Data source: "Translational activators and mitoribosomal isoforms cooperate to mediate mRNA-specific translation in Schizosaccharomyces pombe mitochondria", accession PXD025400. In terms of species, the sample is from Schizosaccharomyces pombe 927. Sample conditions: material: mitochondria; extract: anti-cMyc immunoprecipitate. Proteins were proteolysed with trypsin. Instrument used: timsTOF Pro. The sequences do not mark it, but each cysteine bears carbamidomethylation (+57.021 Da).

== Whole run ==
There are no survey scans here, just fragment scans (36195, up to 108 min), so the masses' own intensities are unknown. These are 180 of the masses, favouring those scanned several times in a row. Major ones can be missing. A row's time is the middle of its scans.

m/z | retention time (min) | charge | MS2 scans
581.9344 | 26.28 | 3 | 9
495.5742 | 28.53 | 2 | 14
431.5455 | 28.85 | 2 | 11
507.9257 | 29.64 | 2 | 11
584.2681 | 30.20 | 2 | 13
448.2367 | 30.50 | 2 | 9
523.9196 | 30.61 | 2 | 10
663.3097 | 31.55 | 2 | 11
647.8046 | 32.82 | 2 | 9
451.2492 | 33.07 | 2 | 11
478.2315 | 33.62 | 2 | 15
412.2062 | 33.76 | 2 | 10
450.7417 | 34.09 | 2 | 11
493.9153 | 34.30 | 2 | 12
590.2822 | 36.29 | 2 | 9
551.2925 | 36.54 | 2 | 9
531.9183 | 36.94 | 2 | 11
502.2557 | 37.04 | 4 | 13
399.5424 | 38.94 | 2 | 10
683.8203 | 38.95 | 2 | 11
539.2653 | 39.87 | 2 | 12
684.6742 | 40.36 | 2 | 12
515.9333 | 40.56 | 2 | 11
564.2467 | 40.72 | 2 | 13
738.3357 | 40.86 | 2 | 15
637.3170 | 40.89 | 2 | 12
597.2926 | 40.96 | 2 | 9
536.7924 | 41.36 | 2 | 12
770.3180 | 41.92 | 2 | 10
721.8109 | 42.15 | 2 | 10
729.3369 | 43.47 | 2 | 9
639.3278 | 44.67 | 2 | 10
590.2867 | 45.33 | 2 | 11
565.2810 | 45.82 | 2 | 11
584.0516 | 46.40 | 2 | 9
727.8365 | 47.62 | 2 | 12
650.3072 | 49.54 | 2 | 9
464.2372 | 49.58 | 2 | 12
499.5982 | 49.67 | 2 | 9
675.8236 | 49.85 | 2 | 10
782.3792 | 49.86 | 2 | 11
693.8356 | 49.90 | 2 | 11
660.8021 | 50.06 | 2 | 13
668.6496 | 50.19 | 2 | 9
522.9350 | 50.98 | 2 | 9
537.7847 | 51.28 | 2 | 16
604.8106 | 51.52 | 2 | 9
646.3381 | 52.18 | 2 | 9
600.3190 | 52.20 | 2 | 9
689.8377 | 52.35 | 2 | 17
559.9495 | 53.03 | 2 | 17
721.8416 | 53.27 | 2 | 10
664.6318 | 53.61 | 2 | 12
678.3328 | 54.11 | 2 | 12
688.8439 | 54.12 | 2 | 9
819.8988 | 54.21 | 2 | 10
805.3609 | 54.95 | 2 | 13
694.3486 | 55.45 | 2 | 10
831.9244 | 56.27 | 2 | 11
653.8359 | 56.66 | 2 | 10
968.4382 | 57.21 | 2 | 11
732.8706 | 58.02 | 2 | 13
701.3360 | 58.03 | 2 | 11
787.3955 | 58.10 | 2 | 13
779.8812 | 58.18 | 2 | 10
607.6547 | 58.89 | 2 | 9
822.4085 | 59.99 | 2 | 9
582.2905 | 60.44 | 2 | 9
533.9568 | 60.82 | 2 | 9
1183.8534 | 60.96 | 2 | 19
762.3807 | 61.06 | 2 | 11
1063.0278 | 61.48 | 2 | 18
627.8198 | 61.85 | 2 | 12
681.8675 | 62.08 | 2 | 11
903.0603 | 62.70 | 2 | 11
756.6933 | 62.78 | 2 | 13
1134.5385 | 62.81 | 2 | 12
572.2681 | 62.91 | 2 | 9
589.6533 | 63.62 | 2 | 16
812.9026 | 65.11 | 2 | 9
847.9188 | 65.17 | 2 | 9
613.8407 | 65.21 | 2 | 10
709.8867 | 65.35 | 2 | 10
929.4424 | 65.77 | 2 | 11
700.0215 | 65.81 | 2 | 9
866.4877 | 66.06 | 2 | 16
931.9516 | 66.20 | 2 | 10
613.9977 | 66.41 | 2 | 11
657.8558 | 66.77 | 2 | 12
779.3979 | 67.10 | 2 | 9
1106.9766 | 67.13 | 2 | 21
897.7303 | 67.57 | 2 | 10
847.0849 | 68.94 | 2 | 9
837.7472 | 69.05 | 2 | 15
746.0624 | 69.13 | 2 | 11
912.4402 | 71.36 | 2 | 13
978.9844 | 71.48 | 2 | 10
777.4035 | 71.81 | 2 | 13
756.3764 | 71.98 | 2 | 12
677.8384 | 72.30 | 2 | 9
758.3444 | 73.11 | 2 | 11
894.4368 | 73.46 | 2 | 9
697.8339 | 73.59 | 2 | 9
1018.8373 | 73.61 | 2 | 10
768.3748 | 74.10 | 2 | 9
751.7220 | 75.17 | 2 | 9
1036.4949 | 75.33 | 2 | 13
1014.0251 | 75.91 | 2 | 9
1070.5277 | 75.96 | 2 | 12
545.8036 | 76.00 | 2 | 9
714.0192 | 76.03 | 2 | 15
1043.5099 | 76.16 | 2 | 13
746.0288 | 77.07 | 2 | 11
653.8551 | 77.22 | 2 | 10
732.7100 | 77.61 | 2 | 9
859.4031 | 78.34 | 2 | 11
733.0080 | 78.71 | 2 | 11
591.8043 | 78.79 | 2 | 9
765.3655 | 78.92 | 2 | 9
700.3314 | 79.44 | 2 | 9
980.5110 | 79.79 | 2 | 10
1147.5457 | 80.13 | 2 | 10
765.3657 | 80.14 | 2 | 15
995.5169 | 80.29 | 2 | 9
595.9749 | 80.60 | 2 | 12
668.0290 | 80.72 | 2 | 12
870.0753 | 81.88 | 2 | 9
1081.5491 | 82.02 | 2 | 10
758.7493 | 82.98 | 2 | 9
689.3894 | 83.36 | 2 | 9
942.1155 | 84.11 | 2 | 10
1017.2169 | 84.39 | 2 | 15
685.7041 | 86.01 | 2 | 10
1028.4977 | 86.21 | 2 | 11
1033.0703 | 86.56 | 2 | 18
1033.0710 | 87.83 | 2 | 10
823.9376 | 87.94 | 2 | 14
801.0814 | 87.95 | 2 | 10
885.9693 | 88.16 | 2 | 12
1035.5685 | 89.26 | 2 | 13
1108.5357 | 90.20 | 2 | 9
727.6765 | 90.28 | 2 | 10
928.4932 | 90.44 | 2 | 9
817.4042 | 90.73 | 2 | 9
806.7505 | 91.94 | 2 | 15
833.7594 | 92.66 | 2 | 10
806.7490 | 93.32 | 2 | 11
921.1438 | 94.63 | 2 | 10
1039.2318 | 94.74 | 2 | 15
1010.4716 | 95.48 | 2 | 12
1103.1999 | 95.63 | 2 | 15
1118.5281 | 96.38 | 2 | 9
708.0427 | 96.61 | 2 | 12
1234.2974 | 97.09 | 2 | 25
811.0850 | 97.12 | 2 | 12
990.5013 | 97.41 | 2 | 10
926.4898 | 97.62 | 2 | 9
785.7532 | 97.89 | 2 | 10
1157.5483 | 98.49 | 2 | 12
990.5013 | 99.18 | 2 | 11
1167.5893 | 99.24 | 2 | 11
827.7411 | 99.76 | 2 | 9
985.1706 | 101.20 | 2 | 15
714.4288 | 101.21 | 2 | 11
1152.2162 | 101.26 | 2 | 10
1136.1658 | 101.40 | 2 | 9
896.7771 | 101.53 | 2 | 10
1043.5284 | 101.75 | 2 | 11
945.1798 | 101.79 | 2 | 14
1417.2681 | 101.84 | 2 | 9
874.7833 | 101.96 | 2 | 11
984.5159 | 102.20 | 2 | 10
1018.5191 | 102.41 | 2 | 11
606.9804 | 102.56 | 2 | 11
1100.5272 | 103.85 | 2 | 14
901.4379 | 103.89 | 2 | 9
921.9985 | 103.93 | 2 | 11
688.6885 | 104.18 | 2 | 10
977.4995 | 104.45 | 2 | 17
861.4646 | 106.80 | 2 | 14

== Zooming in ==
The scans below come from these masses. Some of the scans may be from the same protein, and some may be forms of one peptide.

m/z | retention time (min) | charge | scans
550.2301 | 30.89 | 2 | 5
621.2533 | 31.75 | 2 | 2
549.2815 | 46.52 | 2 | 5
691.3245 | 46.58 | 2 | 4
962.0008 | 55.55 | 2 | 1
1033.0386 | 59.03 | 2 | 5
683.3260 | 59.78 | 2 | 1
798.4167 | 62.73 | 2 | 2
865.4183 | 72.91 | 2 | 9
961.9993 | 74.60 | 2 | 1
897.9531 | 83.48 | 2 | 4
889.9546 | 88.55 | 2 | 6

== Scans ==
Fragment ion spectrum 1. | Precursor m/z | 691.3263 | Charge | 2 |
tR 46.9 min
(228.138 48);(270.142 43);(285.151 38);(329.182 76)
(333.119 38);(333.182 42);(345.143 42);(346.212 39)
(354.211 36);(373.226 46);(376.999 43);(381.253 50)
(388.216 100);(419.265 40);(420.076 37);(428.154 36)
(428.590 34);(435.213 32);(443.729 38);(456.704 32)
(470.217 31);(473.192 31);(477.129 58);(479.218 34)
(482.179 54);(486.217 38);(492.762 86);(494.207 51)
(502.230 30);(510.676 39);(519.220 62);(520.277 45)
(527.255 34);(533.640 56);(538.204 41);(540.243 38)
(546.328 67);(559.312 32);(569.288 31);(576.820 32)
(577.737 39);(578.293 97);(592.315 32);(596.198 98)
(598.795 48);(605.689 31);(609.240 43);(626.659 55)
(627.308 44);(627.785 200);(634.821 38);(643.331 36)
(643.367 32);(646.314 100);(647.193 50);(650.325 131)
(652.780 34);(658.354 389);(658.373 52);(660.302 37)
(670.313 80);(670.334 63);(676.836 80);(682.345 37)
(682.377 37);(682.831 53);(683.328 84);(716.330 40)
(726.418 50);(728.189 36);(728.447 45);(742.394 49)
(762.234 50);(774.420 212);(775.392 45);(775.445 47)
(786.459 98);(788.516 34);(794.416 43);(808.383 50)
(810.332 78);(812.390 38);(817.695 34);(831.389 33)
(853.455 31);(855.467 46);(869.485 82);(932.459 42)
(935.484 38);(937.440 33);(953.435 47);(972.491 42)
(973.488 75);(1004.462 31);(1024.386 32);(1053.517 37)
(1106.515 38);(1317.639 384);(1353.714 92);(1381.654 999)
Explained peaks: y3 +ASR at 333.182, y6 +PLD at 658.354, y7 +K at 786.459, b5 at 596.198, y8-CH4SO at 869.485, b6-CH4SO at 660.302
Ranked matches: {"DAFDM[Oxidation]KPLDASR": "90%"}
Source protein: Cytochrome c oxidase subunit 4, mitochondrial (cox4, P79010)

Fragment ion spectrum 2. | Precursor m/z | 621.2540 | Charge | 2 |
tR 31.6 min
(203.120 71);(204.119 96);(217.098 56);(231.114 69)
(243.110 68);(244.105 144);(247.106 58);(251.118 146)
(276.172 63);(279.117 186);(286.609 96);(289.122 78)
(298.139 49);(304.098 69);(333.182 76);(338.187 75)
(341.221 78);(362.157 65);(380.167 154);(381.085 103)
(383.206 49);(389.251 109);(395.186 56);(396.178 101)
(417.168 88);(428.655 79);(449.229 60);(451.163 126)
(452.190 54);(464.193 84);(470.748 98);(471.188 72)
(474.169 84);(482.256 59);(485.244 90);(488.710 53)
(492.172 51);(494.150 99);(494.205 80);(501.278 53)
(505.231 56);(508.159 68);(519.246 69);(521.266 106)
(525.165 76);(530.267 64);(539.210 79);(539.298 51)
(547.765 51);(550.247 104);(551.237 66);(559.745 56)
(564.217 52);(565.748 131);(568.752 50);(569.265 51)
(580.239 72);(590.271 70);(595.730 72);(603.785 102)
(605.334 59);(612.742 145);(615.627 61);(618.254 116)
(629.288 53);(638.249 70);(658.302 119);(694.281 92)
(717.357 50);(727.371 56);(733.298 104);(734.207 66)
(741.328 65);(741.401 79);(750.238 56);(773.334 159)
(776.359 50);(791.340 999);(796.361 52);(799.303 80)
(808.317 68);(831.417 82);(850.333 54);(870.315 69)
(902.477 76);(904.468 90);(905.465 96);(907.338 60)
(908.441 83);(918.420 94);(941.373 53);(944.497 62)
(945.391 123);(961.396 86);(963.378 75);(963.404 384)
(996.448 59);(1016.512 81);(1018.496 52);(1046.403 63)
Explained peaks: y2 +SH at 243.110, y3 +H at 380.167, y5 +AE at 580.239, y6 +N at 694.281, y7 +P at 791.340, y7 2+ at 396.178, y9 +GD at 963.404, b2 +FM at 279.117, b4 +GD at 451.163, b7 +PNA at 733.298, y3-H2O at 362.157, y7-H2O at 773.334, y9-H2O at 945.391, y10-NH3 2+ at 539.210, a2 at 251.118, precursor-NH3 2+ at 612.742, internal-MGD at 304.098, internal-NAEH at 452.190
Ranked matches: {"FMGDPNAEHSH": "99%"}
Source protein: Cytochrome c oxidase subunit 4, mitochondrial (cox4, P79010)

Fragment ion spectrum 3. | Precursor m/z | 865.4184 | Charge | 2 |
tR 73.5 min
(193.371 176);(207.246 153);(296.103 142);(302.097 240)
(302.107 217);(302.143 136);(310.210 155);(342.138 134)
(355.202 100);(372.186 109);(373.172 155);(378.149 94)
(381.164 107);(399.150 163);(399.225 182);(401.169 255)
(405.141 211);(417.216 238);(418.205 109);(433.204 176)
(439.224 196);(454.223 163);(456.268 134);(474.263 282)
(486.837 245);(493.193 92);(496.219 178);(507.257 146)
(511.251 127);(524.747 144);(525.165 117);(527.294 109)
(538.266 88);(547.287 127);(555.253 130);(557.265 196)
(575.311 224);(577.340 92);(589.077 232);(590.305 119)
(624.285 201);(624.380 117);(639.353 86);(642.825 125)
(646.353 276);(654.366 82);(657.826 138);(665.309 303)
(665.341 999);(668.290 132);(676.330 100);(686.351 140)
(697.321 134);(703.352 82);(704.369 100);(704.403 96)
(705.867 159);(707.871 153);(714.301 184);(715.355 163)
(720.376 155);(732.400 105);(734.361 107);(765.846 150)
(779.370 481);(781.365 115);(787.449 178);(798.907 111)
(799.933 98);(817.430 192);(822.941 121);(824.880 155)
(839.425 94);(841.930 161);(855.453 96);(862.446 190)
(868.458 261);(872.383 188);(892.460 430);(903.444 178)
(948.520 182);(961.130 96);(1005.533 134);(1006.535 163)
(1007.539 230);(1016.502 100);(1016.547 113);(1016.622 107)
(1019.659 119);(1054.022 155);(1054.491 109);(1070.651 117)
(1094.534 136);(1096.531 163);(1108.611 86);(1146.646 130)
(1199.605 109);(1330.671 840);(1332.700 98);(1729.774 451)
Explained peaks: y4 at 474.263, y5 +T at 575.311, y6 +A at 646.353, y8 +EQ at 903.444, y9 +L at 1016.547, y12 2+ +PTD at 665.341, b3 +DGE at 302.097, b4 +V at 401.169, b7 +PTD at 714.301, y13-H2O 2+ at 705.867, y15-H2O 2+ at 798.907, a4 at 373.172
Ranked matches: {"DGEVPTDLEQATGLER": "90%"}
Source protein: Cytochrome c oxidase subunit 4, mitochondrial (cox4, P79010)

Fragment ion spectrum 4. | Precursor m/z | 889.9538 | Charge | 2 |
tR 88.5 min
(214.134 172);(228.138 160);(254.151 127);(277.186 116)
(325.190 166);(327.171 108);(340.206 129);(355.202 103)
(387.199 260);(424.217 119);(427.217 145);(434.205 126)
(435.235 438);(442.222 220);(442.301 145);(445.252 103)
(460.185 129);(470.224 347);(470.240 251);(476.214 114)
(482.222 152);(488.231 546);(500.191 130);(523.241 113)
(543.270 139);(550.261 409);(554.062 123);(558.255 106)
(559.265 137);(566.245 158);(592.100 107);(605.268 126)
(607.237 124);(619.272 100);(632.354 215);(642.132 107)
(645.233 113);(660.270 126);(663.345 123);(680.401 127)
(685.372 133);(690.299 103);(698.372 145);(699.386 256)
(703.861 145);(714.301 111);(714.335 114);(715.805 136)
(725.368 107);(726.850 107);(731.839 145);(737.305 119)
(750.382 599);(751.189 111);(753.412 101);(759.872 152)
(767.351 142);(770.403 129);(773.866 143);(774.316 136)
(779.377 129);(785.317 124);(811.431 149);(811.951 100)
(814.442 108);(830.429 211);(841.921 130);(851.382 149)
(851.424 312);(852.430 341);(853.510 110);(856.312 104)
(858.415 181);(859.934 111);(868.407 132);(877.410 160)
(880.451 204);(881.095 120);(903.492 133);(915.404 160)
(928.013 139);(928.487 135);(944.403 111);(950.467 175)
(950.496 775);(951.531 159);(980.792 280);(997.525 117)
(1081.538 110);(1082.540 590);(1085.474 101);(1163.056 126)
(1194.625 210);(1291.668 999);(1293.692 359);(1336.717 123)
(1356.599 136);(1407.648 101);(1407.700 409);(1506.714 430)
Explained peaks: y3 +PYR at 435.235, y4 +D at 550.261, y5 +L at 663.345, y6 +S at 750.382, y7 +T at 851.424, y8 +V at 950.496, y9 +M at 1081.538, y10 +I at 1194.625, y11 +P at 1291.668, y12 2+ +D at 703.861, b5 at 488.231, b7 +PI at 698.372, b9 +MV at 928.487, y15-H2O 2+ at 852.430, b3-H2O at 254.151, b4-H2O at 355.202, b5-H2O at 470.224, internal-LTDP at 427.217
Ranked matches: {"GTLTDPIMVTSLDPYR": "99%"}
Source protein: Cytochrome c oxidase subunit 4, mitochondrial (cox4, P79010)

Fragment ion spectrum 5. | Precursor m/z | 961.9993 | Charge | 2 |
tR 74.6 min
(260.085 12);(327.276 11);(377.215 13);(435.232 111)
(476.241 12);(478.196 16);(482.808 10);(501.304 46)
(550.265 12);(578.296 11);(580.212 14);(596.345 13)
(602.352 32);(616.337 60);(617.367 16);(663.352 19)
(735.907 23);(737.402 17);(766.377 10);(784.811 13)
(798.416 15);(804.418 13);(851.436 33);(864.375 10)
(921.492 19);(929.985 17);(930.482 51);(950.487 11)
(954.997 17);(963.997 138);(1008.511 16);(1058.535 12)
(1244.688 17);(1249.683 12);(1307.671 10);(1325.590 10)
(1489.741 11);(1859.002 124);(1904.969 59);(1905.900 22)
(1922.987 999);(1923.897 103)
Against scan 4, this peptide measures about 144.09 Da heavier. Recurring here: scan 4's y3, y4, y5, y7 and y8.
Explained peaks: y3 +PYR at 435.232, y4 +D at 550.265, y5 +L at 663.352, y7 +TS at 851.436, y8 +V at 950.487, y11 +PIM[Oxidation] at 1307.671, b5 at 501.304, b6 +D at 616.337, precursor at 1922.987
Ranked matches: {"KGTLTDPIM[Oxidation]VTSLDPYR": "90%"}
Source protein: Cytochrome c oxidase subunit 4, mitochondrial (cox4, P79010)

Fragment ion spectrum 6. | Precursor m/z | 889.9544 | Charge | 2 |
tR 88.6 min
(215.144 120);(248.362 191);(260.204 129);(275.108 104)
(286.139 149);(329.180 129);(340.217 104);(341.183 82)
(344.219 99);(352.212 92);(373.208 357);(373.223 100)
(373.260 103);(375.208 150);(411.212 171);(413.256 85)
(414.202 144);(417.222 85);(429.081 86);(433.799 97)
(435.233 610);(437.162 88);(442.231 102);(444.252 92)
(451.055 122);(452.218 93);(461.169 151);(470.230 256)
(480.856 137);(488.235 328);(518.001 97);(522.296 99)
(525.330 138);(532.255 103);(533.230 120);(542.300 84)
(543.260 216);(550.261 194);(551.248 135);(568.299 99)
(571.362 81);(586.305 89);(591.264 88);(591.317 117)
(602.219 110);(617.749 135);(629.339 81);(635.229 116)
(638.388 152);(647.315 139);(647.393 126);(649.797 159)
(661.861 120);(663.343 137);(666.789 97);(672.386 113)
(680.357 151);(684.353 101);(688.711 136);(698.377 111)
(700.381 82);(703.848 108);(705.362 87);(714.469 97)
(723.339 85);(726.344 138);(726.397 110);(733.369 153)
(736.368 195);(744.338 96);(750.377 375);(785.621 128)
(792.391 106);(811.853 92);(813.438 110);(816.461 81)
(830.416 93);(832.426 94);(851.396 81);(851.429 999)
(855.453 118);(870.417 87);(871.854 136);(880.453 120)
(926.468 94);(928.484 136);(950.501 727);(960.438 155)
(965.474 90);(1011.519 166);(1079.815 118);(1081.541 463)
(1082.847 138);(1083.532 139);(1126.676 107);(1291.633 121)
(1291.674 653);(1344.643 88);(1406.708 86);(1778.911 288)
The same precursor as scan 4 and at about the same time. The peaks in common include scan 4's y4, y5, y6, y7, y8, y9, y11 and y12 2+.
Explained peaks: y3 +PYR at 435.233, y4 +D at 550.261, y5 +L at 663.343, y6 +S at 750.377, y7 +T at 851.429, y8 +V at 950.501, y9 +M at 1081.541, y11 +PI at 1291.674, y12 +D at 1406.708, y12 2+ at 703.848, b4 at 373.208, b5 +D at 488.235, b7 +PI at 698.377, b9 +MV at 928.484, y3-H2O at 417.222, y4-H2O at 532.255, y4-NH3 at 533.230, b5-H2O at 470.230, b7-H2O at 680.357, b10-H2O at 1011.519, precursor at 1778.911, internal-PIMVT at 542.300
Ranked matches: {"GTLTDPIMVTSLDPYR": "99%"}
Source protein: Cytochrome c oxidase subunit 4, mitochondrial (cox4, P79010)

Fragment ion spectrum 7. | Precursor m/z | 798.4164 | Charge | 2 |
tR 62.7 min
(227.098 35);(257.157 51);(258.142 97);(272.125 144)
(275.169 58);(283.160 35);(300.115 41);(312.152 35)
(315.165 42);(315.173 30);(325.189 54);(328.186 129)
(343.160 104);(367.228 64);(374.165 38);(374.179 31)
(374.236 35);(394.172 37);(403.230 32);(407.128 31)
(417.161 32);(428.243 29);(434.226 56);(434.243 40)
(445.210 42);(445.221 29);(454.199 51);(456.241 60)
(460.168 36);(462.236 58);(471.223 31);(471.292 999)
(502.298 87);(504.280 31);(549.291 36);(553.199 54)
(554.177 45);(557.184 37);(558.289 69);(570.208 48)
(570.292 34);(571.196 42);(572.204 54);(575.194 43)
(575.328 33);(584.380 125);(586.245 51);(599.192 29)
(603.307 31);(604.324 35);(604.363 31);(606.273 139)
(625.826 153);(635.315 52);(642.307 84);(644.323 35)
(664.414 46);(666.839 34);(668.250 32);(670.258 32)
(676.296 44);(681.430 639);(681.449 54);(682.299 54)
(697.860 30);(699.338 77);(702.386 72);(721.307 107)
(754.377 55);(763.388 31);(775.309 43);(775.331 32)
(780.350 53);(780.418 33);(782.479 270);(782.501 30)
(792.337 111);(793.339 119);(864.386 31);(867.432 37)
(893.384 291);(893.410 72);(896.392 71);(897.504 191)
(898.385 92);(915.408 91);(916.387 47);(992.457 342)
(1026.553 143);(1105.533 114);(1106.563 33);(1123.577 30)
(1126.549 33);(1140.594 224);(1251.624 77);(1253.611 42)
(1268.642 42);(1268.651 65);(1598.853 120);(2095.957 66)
Explained peaks: y2 +QK at 275.169, y3 +V at 374.236, y4 +P at 471.292, y5 +L at 584.380, y6 +P at 681.430, y7 +T at 782.479, y8 +D at 897.504, y9 +E at 1026.553, y10 +N at 1140.594, y11 +Q at 1268.651, b3 +DLV at 328.186, b4 +Q at 456.241, b5 +N at 570.292, b6 +E at 699.338, b8 +DT at 915.408, y2-NH3 at 258.142, y6-NH3 at 664.414, y10-NH3 at 1123.577, y11-NH3 at 1251.624, y11-H2O 2+ at 625.826, b6-NH3 at 682.299, b8-NH3 at 898.385, internal-PVQ at 325.189, internal-NEDT at 460.168, internal-VQNE at 471.223
Ranked matches: {"DLVQNEDTPLPVQK": "99%"}
Source protein: Uncharacterized MFS-type transporter C1683.03c (SPBC1683.03c, Q9P6J7)

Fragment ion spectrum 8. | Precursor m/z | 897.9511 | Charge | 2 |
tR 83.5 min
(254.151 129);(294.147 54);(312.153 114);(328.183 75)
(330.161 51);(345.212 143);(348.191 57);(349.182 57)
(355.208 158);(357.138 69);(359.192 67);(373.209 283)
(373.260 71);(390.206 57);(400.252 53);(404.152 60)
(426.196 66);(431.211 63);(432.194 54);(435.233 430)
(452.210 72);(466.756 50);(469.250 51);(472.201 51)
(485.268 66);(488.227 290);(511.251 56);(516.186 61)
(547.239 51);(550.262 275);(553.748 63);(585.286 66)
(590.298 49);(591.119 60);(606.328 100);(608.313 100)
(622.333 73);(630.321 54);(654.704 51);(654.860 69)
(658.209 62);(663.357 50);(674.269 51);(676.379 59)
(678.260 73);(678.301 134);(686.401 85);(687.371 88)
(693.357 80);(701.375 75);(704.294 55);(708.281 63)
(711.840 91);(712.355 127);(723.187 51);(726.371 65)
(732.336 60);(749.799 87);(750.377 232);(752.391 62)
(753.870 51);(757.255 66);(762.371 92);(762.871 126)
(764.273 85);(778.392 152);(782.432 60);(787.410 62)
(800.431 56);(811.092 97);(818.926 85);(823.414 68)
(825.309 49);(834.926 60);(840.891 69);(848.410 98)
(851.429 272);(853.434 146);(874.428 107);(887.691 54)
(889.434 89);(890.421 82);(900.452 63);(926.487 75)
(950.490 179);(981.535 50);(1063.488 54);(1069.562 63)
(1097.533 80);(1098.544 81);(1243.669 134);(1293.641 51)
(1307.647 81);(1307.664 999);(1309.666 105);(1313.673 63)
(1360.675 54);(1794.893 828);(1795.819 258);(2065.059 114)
Relative to scan 6, the neutral mass is about 15.99 Da heavier. Recurring here: scan 6's b4, b5, y3, y4, y5, y6, y7 and y8. Shifted by that mass, divided by the ion's charge: scan 6's y9 to 1097.533, y11 to 1307.664, y12 2+ to 711.840.
Explained peaks: y3 +PYR at 435.233, y4 +D at 550.262, y5 +L at 663.357, y6 +S at 750.377, y7 +T at 851.429, y8 +V at 950.490, y9 +M[Oxidation] at 1097.533, y11 +PI at 1307.664, y12 2+ +D at 711.840, y13 2+ +T at 762.371, y14 2+ +L at 818.926, b4 at 373.209, b5 +D at 488.227, b6 +P at 585.286, b13 at 1360.675, y11-CH4SO at 1243.669, y13-NH3 2+ at 753.870, b3-H2O at 254.151, a4 at 345.212, precursor-NH3 2+ at 889.434, precursor at 1794.893, internal-TLTD at 431.211, y13 2+ isotope at 762.871, y9 isotope at 1098.544
Ranked matches: {"GTLTDPIM[Oxidation]VTSLDPYR": "99%"}
Source protein: Cytochrome c oxidase subunit 4, mitochondrial (cox4, P79010)

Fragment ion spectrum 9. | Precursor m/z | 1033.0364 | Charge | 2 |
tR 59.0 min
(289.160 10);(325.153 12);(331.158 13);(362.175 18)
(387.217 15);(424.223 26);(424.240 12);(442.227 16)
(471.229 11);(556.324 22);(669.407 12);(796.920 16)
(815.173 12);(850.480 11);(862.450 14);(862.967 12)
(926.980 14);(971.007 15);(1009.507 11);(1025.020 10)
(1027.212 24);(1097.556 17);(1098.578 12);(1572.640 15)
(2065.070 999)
Explained peaks: y3 +GGR at 289.160, y6 +IGP at 556.324, y7 +L at 669.407, y17 2+ at 862.450, b5 at 471.229, b11 at 1097.556, b4-NH3 at 325.153, precursor at 2065.070
Ranked matches: {"AAAQELANAKEPSDLIGPGGR": "90%"}
Source protein: Cytochrome c oxidase subunit 4, mitochondrial (cox4, P79010)

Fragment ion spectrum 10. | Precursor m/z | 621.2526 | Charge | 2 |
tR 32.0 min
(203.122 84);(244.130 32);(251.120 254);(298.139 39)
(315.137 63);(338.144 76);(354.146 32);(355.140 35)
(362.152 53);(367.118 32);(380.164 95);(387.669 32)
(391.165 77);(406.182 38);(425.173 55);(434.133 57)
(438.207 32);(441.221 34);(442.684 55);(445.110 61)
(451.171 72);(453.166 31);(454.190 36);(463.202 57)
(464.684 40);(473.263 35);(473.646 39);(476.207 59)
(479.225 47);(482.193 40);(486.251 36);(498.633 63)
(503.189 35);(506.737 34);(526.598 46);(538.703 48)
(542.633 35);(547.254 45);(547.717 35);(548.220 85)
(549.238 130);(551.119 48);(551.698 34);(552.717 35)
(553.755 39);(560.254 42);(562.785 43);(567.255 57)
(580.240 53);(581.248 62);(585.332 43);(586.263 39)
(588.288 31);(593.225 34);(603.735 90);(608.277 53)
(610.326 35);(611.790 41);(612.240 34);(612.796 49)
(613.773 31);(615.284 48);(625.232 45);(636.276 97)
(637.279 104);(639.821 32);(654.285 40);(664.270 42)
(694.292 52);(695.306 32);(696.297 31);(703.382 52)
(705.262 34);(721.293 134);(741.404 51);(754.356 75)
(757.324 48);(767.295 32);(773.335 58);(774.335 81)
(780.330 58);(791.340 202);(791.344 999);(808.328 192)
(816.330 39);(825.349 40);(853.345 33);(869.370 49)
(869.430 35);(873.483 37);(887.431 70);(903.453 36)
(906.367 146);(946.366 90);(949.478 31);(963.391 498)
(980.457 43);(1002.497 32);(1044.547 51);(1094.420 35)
The same precursor as scan 2 and at about the same time. Recurring here: scan 2's b4, y3, y5, y6, y7 and y9.
Explained peaks: y3 +HSH at 380.164, y5 +AE at 580.240, y6 +N at 694.292, y7 +P at 791.344, y8 +D at 906.367, y9 +G at 963.391, y9 2+ at 482.193, y10 +M at 1094.420, y10 2+ at 547.717, b4 at 451.171, b5 +P at 548.220, y3-H2O at 362.152, y7-H2O at 773.335, y7-NH3 2+ at 387.669, y9-NH3 at 946.366, a2 at 251.120, precursor-H2O 2+ at 612.240, internal-AEH at 338.144, internal-PNAEH at 549.238, internal-PNAEHS at 636.276
Ranked matches: {"FMGDPNAEHSH": "99%"}
Source protein: Cytochrome c oxidase subunit 4, mitochondrial (cox4, P79010)

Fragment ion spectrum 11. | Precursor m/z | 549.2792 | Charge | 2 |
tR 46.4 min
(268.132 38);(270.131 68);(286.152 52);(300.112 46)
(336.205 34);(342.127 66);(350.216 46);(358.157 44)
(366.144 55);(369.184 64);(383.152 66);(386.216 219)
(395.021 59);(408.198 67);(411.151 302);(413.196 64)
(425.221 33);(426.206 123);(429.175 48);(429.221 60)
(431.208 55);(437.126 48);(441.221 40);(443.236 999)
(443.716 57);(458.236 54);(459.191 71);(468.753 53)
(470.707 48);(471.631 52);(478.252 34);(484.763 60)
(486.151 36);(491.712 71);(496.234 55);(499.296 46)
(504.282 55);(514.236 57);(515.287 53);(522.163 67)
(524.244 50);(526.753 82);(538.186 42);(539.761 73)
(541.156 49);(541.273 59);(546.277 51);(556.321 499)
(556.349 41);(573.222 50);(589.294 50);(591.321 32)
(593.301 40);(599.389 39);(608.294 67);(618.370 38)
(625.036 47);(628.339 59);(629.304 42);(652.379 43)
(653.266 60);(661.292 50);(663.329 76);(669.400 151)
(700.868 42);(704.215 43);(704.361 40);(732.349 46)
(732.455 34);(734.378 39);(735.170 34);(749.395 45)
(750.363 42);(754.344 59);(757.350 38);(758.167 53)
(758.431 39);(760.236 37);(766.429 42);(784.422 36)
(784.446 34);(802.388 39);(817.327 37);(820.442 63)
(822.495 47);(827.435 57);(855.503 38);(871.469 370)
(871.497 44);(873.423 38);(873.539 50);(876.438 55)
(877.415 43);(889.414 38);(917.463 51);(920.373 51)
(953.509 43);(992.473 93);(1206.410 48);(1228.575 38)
Explained peaks: y4 at 386.216, y5 +G at 443.236, y6 +I at 556.321, y7 +L at 669.400, y8 +D at 784.422, y9 +S at 871.469, y10 2+ +P at 484.763, y4-NH3 at 369.184, y5-NH3 at 426.206, y7-NH3 at 652.379, y8-H2O at 766.429, b4-H2O at 411.151, b5-H2O at 524.244
Ranked matches: {"EPSDLIGPGGR": "99%"}
Source protein: Cytochrome c oxidase subunit 4, mitochondrial (cox4, P79010)

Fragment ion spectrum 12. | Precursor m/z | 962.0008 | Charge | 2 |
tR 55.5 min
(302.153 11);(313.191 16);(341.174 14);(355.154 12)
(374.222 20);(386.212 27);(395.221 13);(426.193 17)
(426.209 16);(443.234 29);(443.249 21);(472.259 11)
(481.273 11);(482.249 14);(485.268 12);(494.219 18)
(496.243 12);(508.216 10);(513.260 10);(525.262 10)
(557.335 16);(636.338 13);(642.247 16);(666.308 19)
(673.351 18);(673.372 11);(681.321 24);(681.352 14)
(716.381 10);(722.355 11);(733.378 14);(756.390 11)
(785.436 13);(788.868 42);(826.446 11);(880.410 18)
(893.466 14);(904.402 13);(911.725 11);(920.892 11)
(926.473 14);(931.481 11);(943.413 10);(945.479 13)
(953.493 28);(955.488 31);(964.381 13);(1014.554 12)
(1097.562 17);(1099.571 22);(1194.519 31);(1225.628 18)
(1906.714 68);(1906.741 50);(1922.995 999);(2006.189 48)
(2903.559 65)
Explained peaks: y4 at 386.212, y5 +G at 443.234, y11 at 1097.562, y18 2+ at 926.473, b5 at 513.260, b8 +NAK at 826.446, b9 +E at 955.488, y5-NH3 at 426.209, b5-NH3 at 496.243, b7-NH3 at 681.321, a5 at 485.268, precursor-NH3 2+ at 953.493, precursor at 1922.995
Ranked matches: {"AQELANAKEPSDLIGPGGR": "85%", "anything else": "15%"}
Source protein: Cytochrome c oxidase subunit 4, mitochondrial (cox4, P79010)

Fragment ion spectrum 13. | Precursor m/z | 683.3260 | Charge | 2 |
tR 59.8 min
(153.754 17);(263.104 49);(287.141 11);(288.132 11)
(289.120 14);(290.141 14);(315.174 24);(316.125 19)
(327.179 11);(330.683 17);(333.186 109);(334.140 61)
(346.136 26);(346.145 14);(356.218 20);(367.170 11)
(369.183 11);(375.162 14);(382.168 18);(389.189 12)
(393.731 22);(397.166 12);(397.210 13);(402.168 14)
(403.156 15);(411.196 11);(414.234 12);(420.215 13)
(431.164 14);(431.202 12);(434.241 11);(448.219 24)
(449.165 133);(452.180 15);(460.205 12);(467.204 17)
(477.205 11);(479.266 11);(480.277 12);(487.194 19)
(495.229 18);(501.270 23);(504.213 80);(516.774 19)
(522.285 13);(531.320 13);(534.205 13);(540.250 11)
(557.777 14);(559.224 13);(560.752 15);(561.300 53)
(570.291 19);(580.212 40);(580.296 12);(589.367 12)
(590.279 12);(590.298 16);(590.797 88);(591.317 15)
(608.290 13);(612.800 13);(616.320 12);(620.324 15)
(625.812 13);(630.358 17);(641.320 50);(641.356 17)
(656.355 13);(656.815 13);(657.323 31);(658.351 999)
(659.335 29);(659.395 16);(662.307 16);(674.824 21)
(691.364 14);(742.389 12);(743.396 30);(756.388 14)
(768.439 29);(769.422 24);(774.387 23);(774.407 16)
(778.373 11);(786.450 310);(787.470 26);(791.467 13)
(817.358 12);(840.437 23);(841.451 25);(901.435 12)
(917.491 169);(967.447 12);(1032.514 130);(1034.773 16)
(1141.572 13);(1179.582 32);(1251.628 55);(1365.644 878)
Against scan 1, this peptide measures about 16.00 Da lighter. Recurring here: that scan's y3, y6 and y7.
Explained peaks: y3 +ASR at 333.186, y4 +D at 448.219, y5 +L at 561.300, y6 +P at 658.351, y7 +K at 786.450, y7 2+ at 393.731, y8 +M at 917.491, y9 +D at 1032.514, y10 +F at 1179.582, y10 2+ at 590.298, y11 2+ +A at 625.812, b3 +DAF at 334.140, b4 +D at 449.165, b5 +M at 580.212, y3-H2O at 315.174, y6-NH3 at 641.320, y7-H2O at 768.439, y7-NH3 at 769.422, b3-H2O at 316.125, b4-H2O at 431.164, b6-NH3 2+ at 346.145, precursor-NH3 2+ at 674.824, precursor at 1365.644, internal-FD at 263.104, internal-PLDA at 397.210
Ranked matches: {"DAFDMKPLDASR": "99%"}
Source protein: Cytochrome c oxidase subunit 4, mitochondrial (cox4, P79010)

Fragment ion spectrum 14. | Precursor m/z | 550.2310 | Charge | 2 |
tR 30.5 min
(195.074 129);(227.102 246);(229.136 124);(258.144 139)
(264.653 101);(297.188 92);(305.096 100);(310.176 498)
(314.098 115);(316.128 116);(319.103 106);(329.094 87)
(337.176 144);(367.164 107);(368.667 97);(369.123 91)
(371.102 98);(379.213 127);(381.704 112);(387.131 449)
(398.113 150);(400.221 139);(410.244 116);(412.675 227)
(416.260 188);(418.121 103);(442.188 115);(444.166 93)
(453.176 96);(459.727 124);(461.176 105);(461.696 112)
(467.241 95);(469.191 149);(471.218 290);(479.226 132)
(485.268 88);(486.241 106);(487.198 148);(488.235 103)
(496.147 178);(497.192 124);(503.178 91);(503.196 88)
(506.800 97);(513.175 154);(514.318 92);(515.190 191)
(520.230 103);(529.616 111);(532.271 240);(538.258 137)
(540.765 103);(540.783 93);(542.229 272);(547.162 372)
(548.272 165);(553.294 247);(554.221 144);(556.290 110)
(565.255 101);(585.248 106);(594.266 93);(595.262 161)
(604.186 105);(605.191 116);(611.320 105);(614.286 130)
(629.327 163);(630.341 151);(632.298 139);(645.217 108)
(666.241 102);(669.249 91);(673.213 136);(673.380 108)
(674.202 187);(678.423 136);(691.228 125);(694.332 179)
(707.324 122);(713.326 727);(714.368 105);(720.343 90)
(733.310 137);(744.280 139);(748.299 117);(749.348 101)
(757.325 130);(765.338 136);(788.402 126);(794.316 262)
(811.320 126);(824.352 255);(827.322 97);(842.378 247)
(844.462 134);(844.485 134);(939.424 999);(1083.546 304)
Explained peaks: y2 +YK at 310.176, y5 +GSV at 553.294, y6 +C at 713.326, y7 +E at 842.378, y8 +P at 939.424, b3 +CPE at 387.131, b4 +C at 547.162, b5 +G at 604.186, b6 +S at 691.228, y7-H2O at 824.352, y8-NH3 2+ at 461.696, b3-H2O at 369.123, b6-H2O at 673.213
Ranked matches: {"CPECGSVYK": "99%"}
Source protein: Cytochrome c oxidase subunit 4, mitochondrial (cox4, P79010)

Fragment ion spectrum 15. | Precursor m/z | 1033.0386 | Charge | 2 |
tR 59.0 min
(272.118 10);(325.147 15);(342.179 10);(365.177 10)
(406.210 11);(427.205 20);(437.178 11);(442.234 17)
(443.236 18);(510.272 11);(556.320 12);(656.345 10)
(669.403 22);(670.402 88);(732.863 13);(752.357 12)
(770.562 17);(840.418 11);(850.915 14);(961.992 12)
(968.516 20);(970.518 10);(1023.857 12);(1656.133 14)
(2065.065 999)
Against scan 11, the neutral mass is about 967.52 Da heavier. The peaks in common include scan 11's y5, y6 and y7.
Explained peaks: y5 at 443.236, y6 +I at 556.320, y7 +L at 669.403, y19 2+ at 961.992, b4 at 342.179, b9 at 840.418, b10 +K at 968.516, b4-NH3 at 325.147, b8-NH3 at 752.357, precursor at 2065.065
Ranked matches: {"AAAQELANAKEPSDLIGPGGR": "90%"}
Source protein: Cytochrome c oxidase subunit 4, mitochondrial (cox4, P79010)

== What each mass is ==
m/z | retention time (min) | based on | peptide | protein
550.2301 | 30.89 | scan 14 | CPECGSVYK | cox4
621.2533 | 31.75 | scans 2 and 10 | FMGDPNAEHSH | cox4
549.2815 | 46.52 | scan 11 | EPSDLIGPGGR | cox4
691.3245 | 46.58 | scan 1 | DAFDM[Oxidation]KPLDASR | cox4
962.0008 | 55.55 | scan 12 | AQELANAKEPSDLIGPGGR | cox4
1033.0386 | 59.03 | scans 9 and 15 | AAAQELANAKEPSDLIGPGGR | cox4
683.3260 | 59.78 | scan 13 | DAFDMKPLDASR | cox4
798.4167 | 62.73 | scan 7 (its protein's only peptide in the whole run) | DLVQNEDTPLPVQK | SPBC1683.03c (rests on one peptide)
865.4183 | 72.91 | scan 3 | DGEVPTDLEQATGLER | cox4
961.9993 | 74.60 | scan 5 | KGTLTDPIM[Oxidation]VTSLDPYR | cox4
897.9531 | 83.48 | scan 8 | GTLTDPIM[Oxidation]VTSLDPYR | cox4
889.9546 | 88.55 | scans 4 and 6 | GTLTDPIMVTSLDPYR | cox4

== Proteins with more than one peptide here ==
- Scans 1, 2, 3, 4, 5, 6, 8, 9, 10, 11, 12, 13, 14 and 15: 9 peptides of Cytochrome c oxidase subunit 4, mitochondrial (cox4, P79010). These scans cover residues 41-77, 88-116, 143-151 and 154-164 of its 164 residues.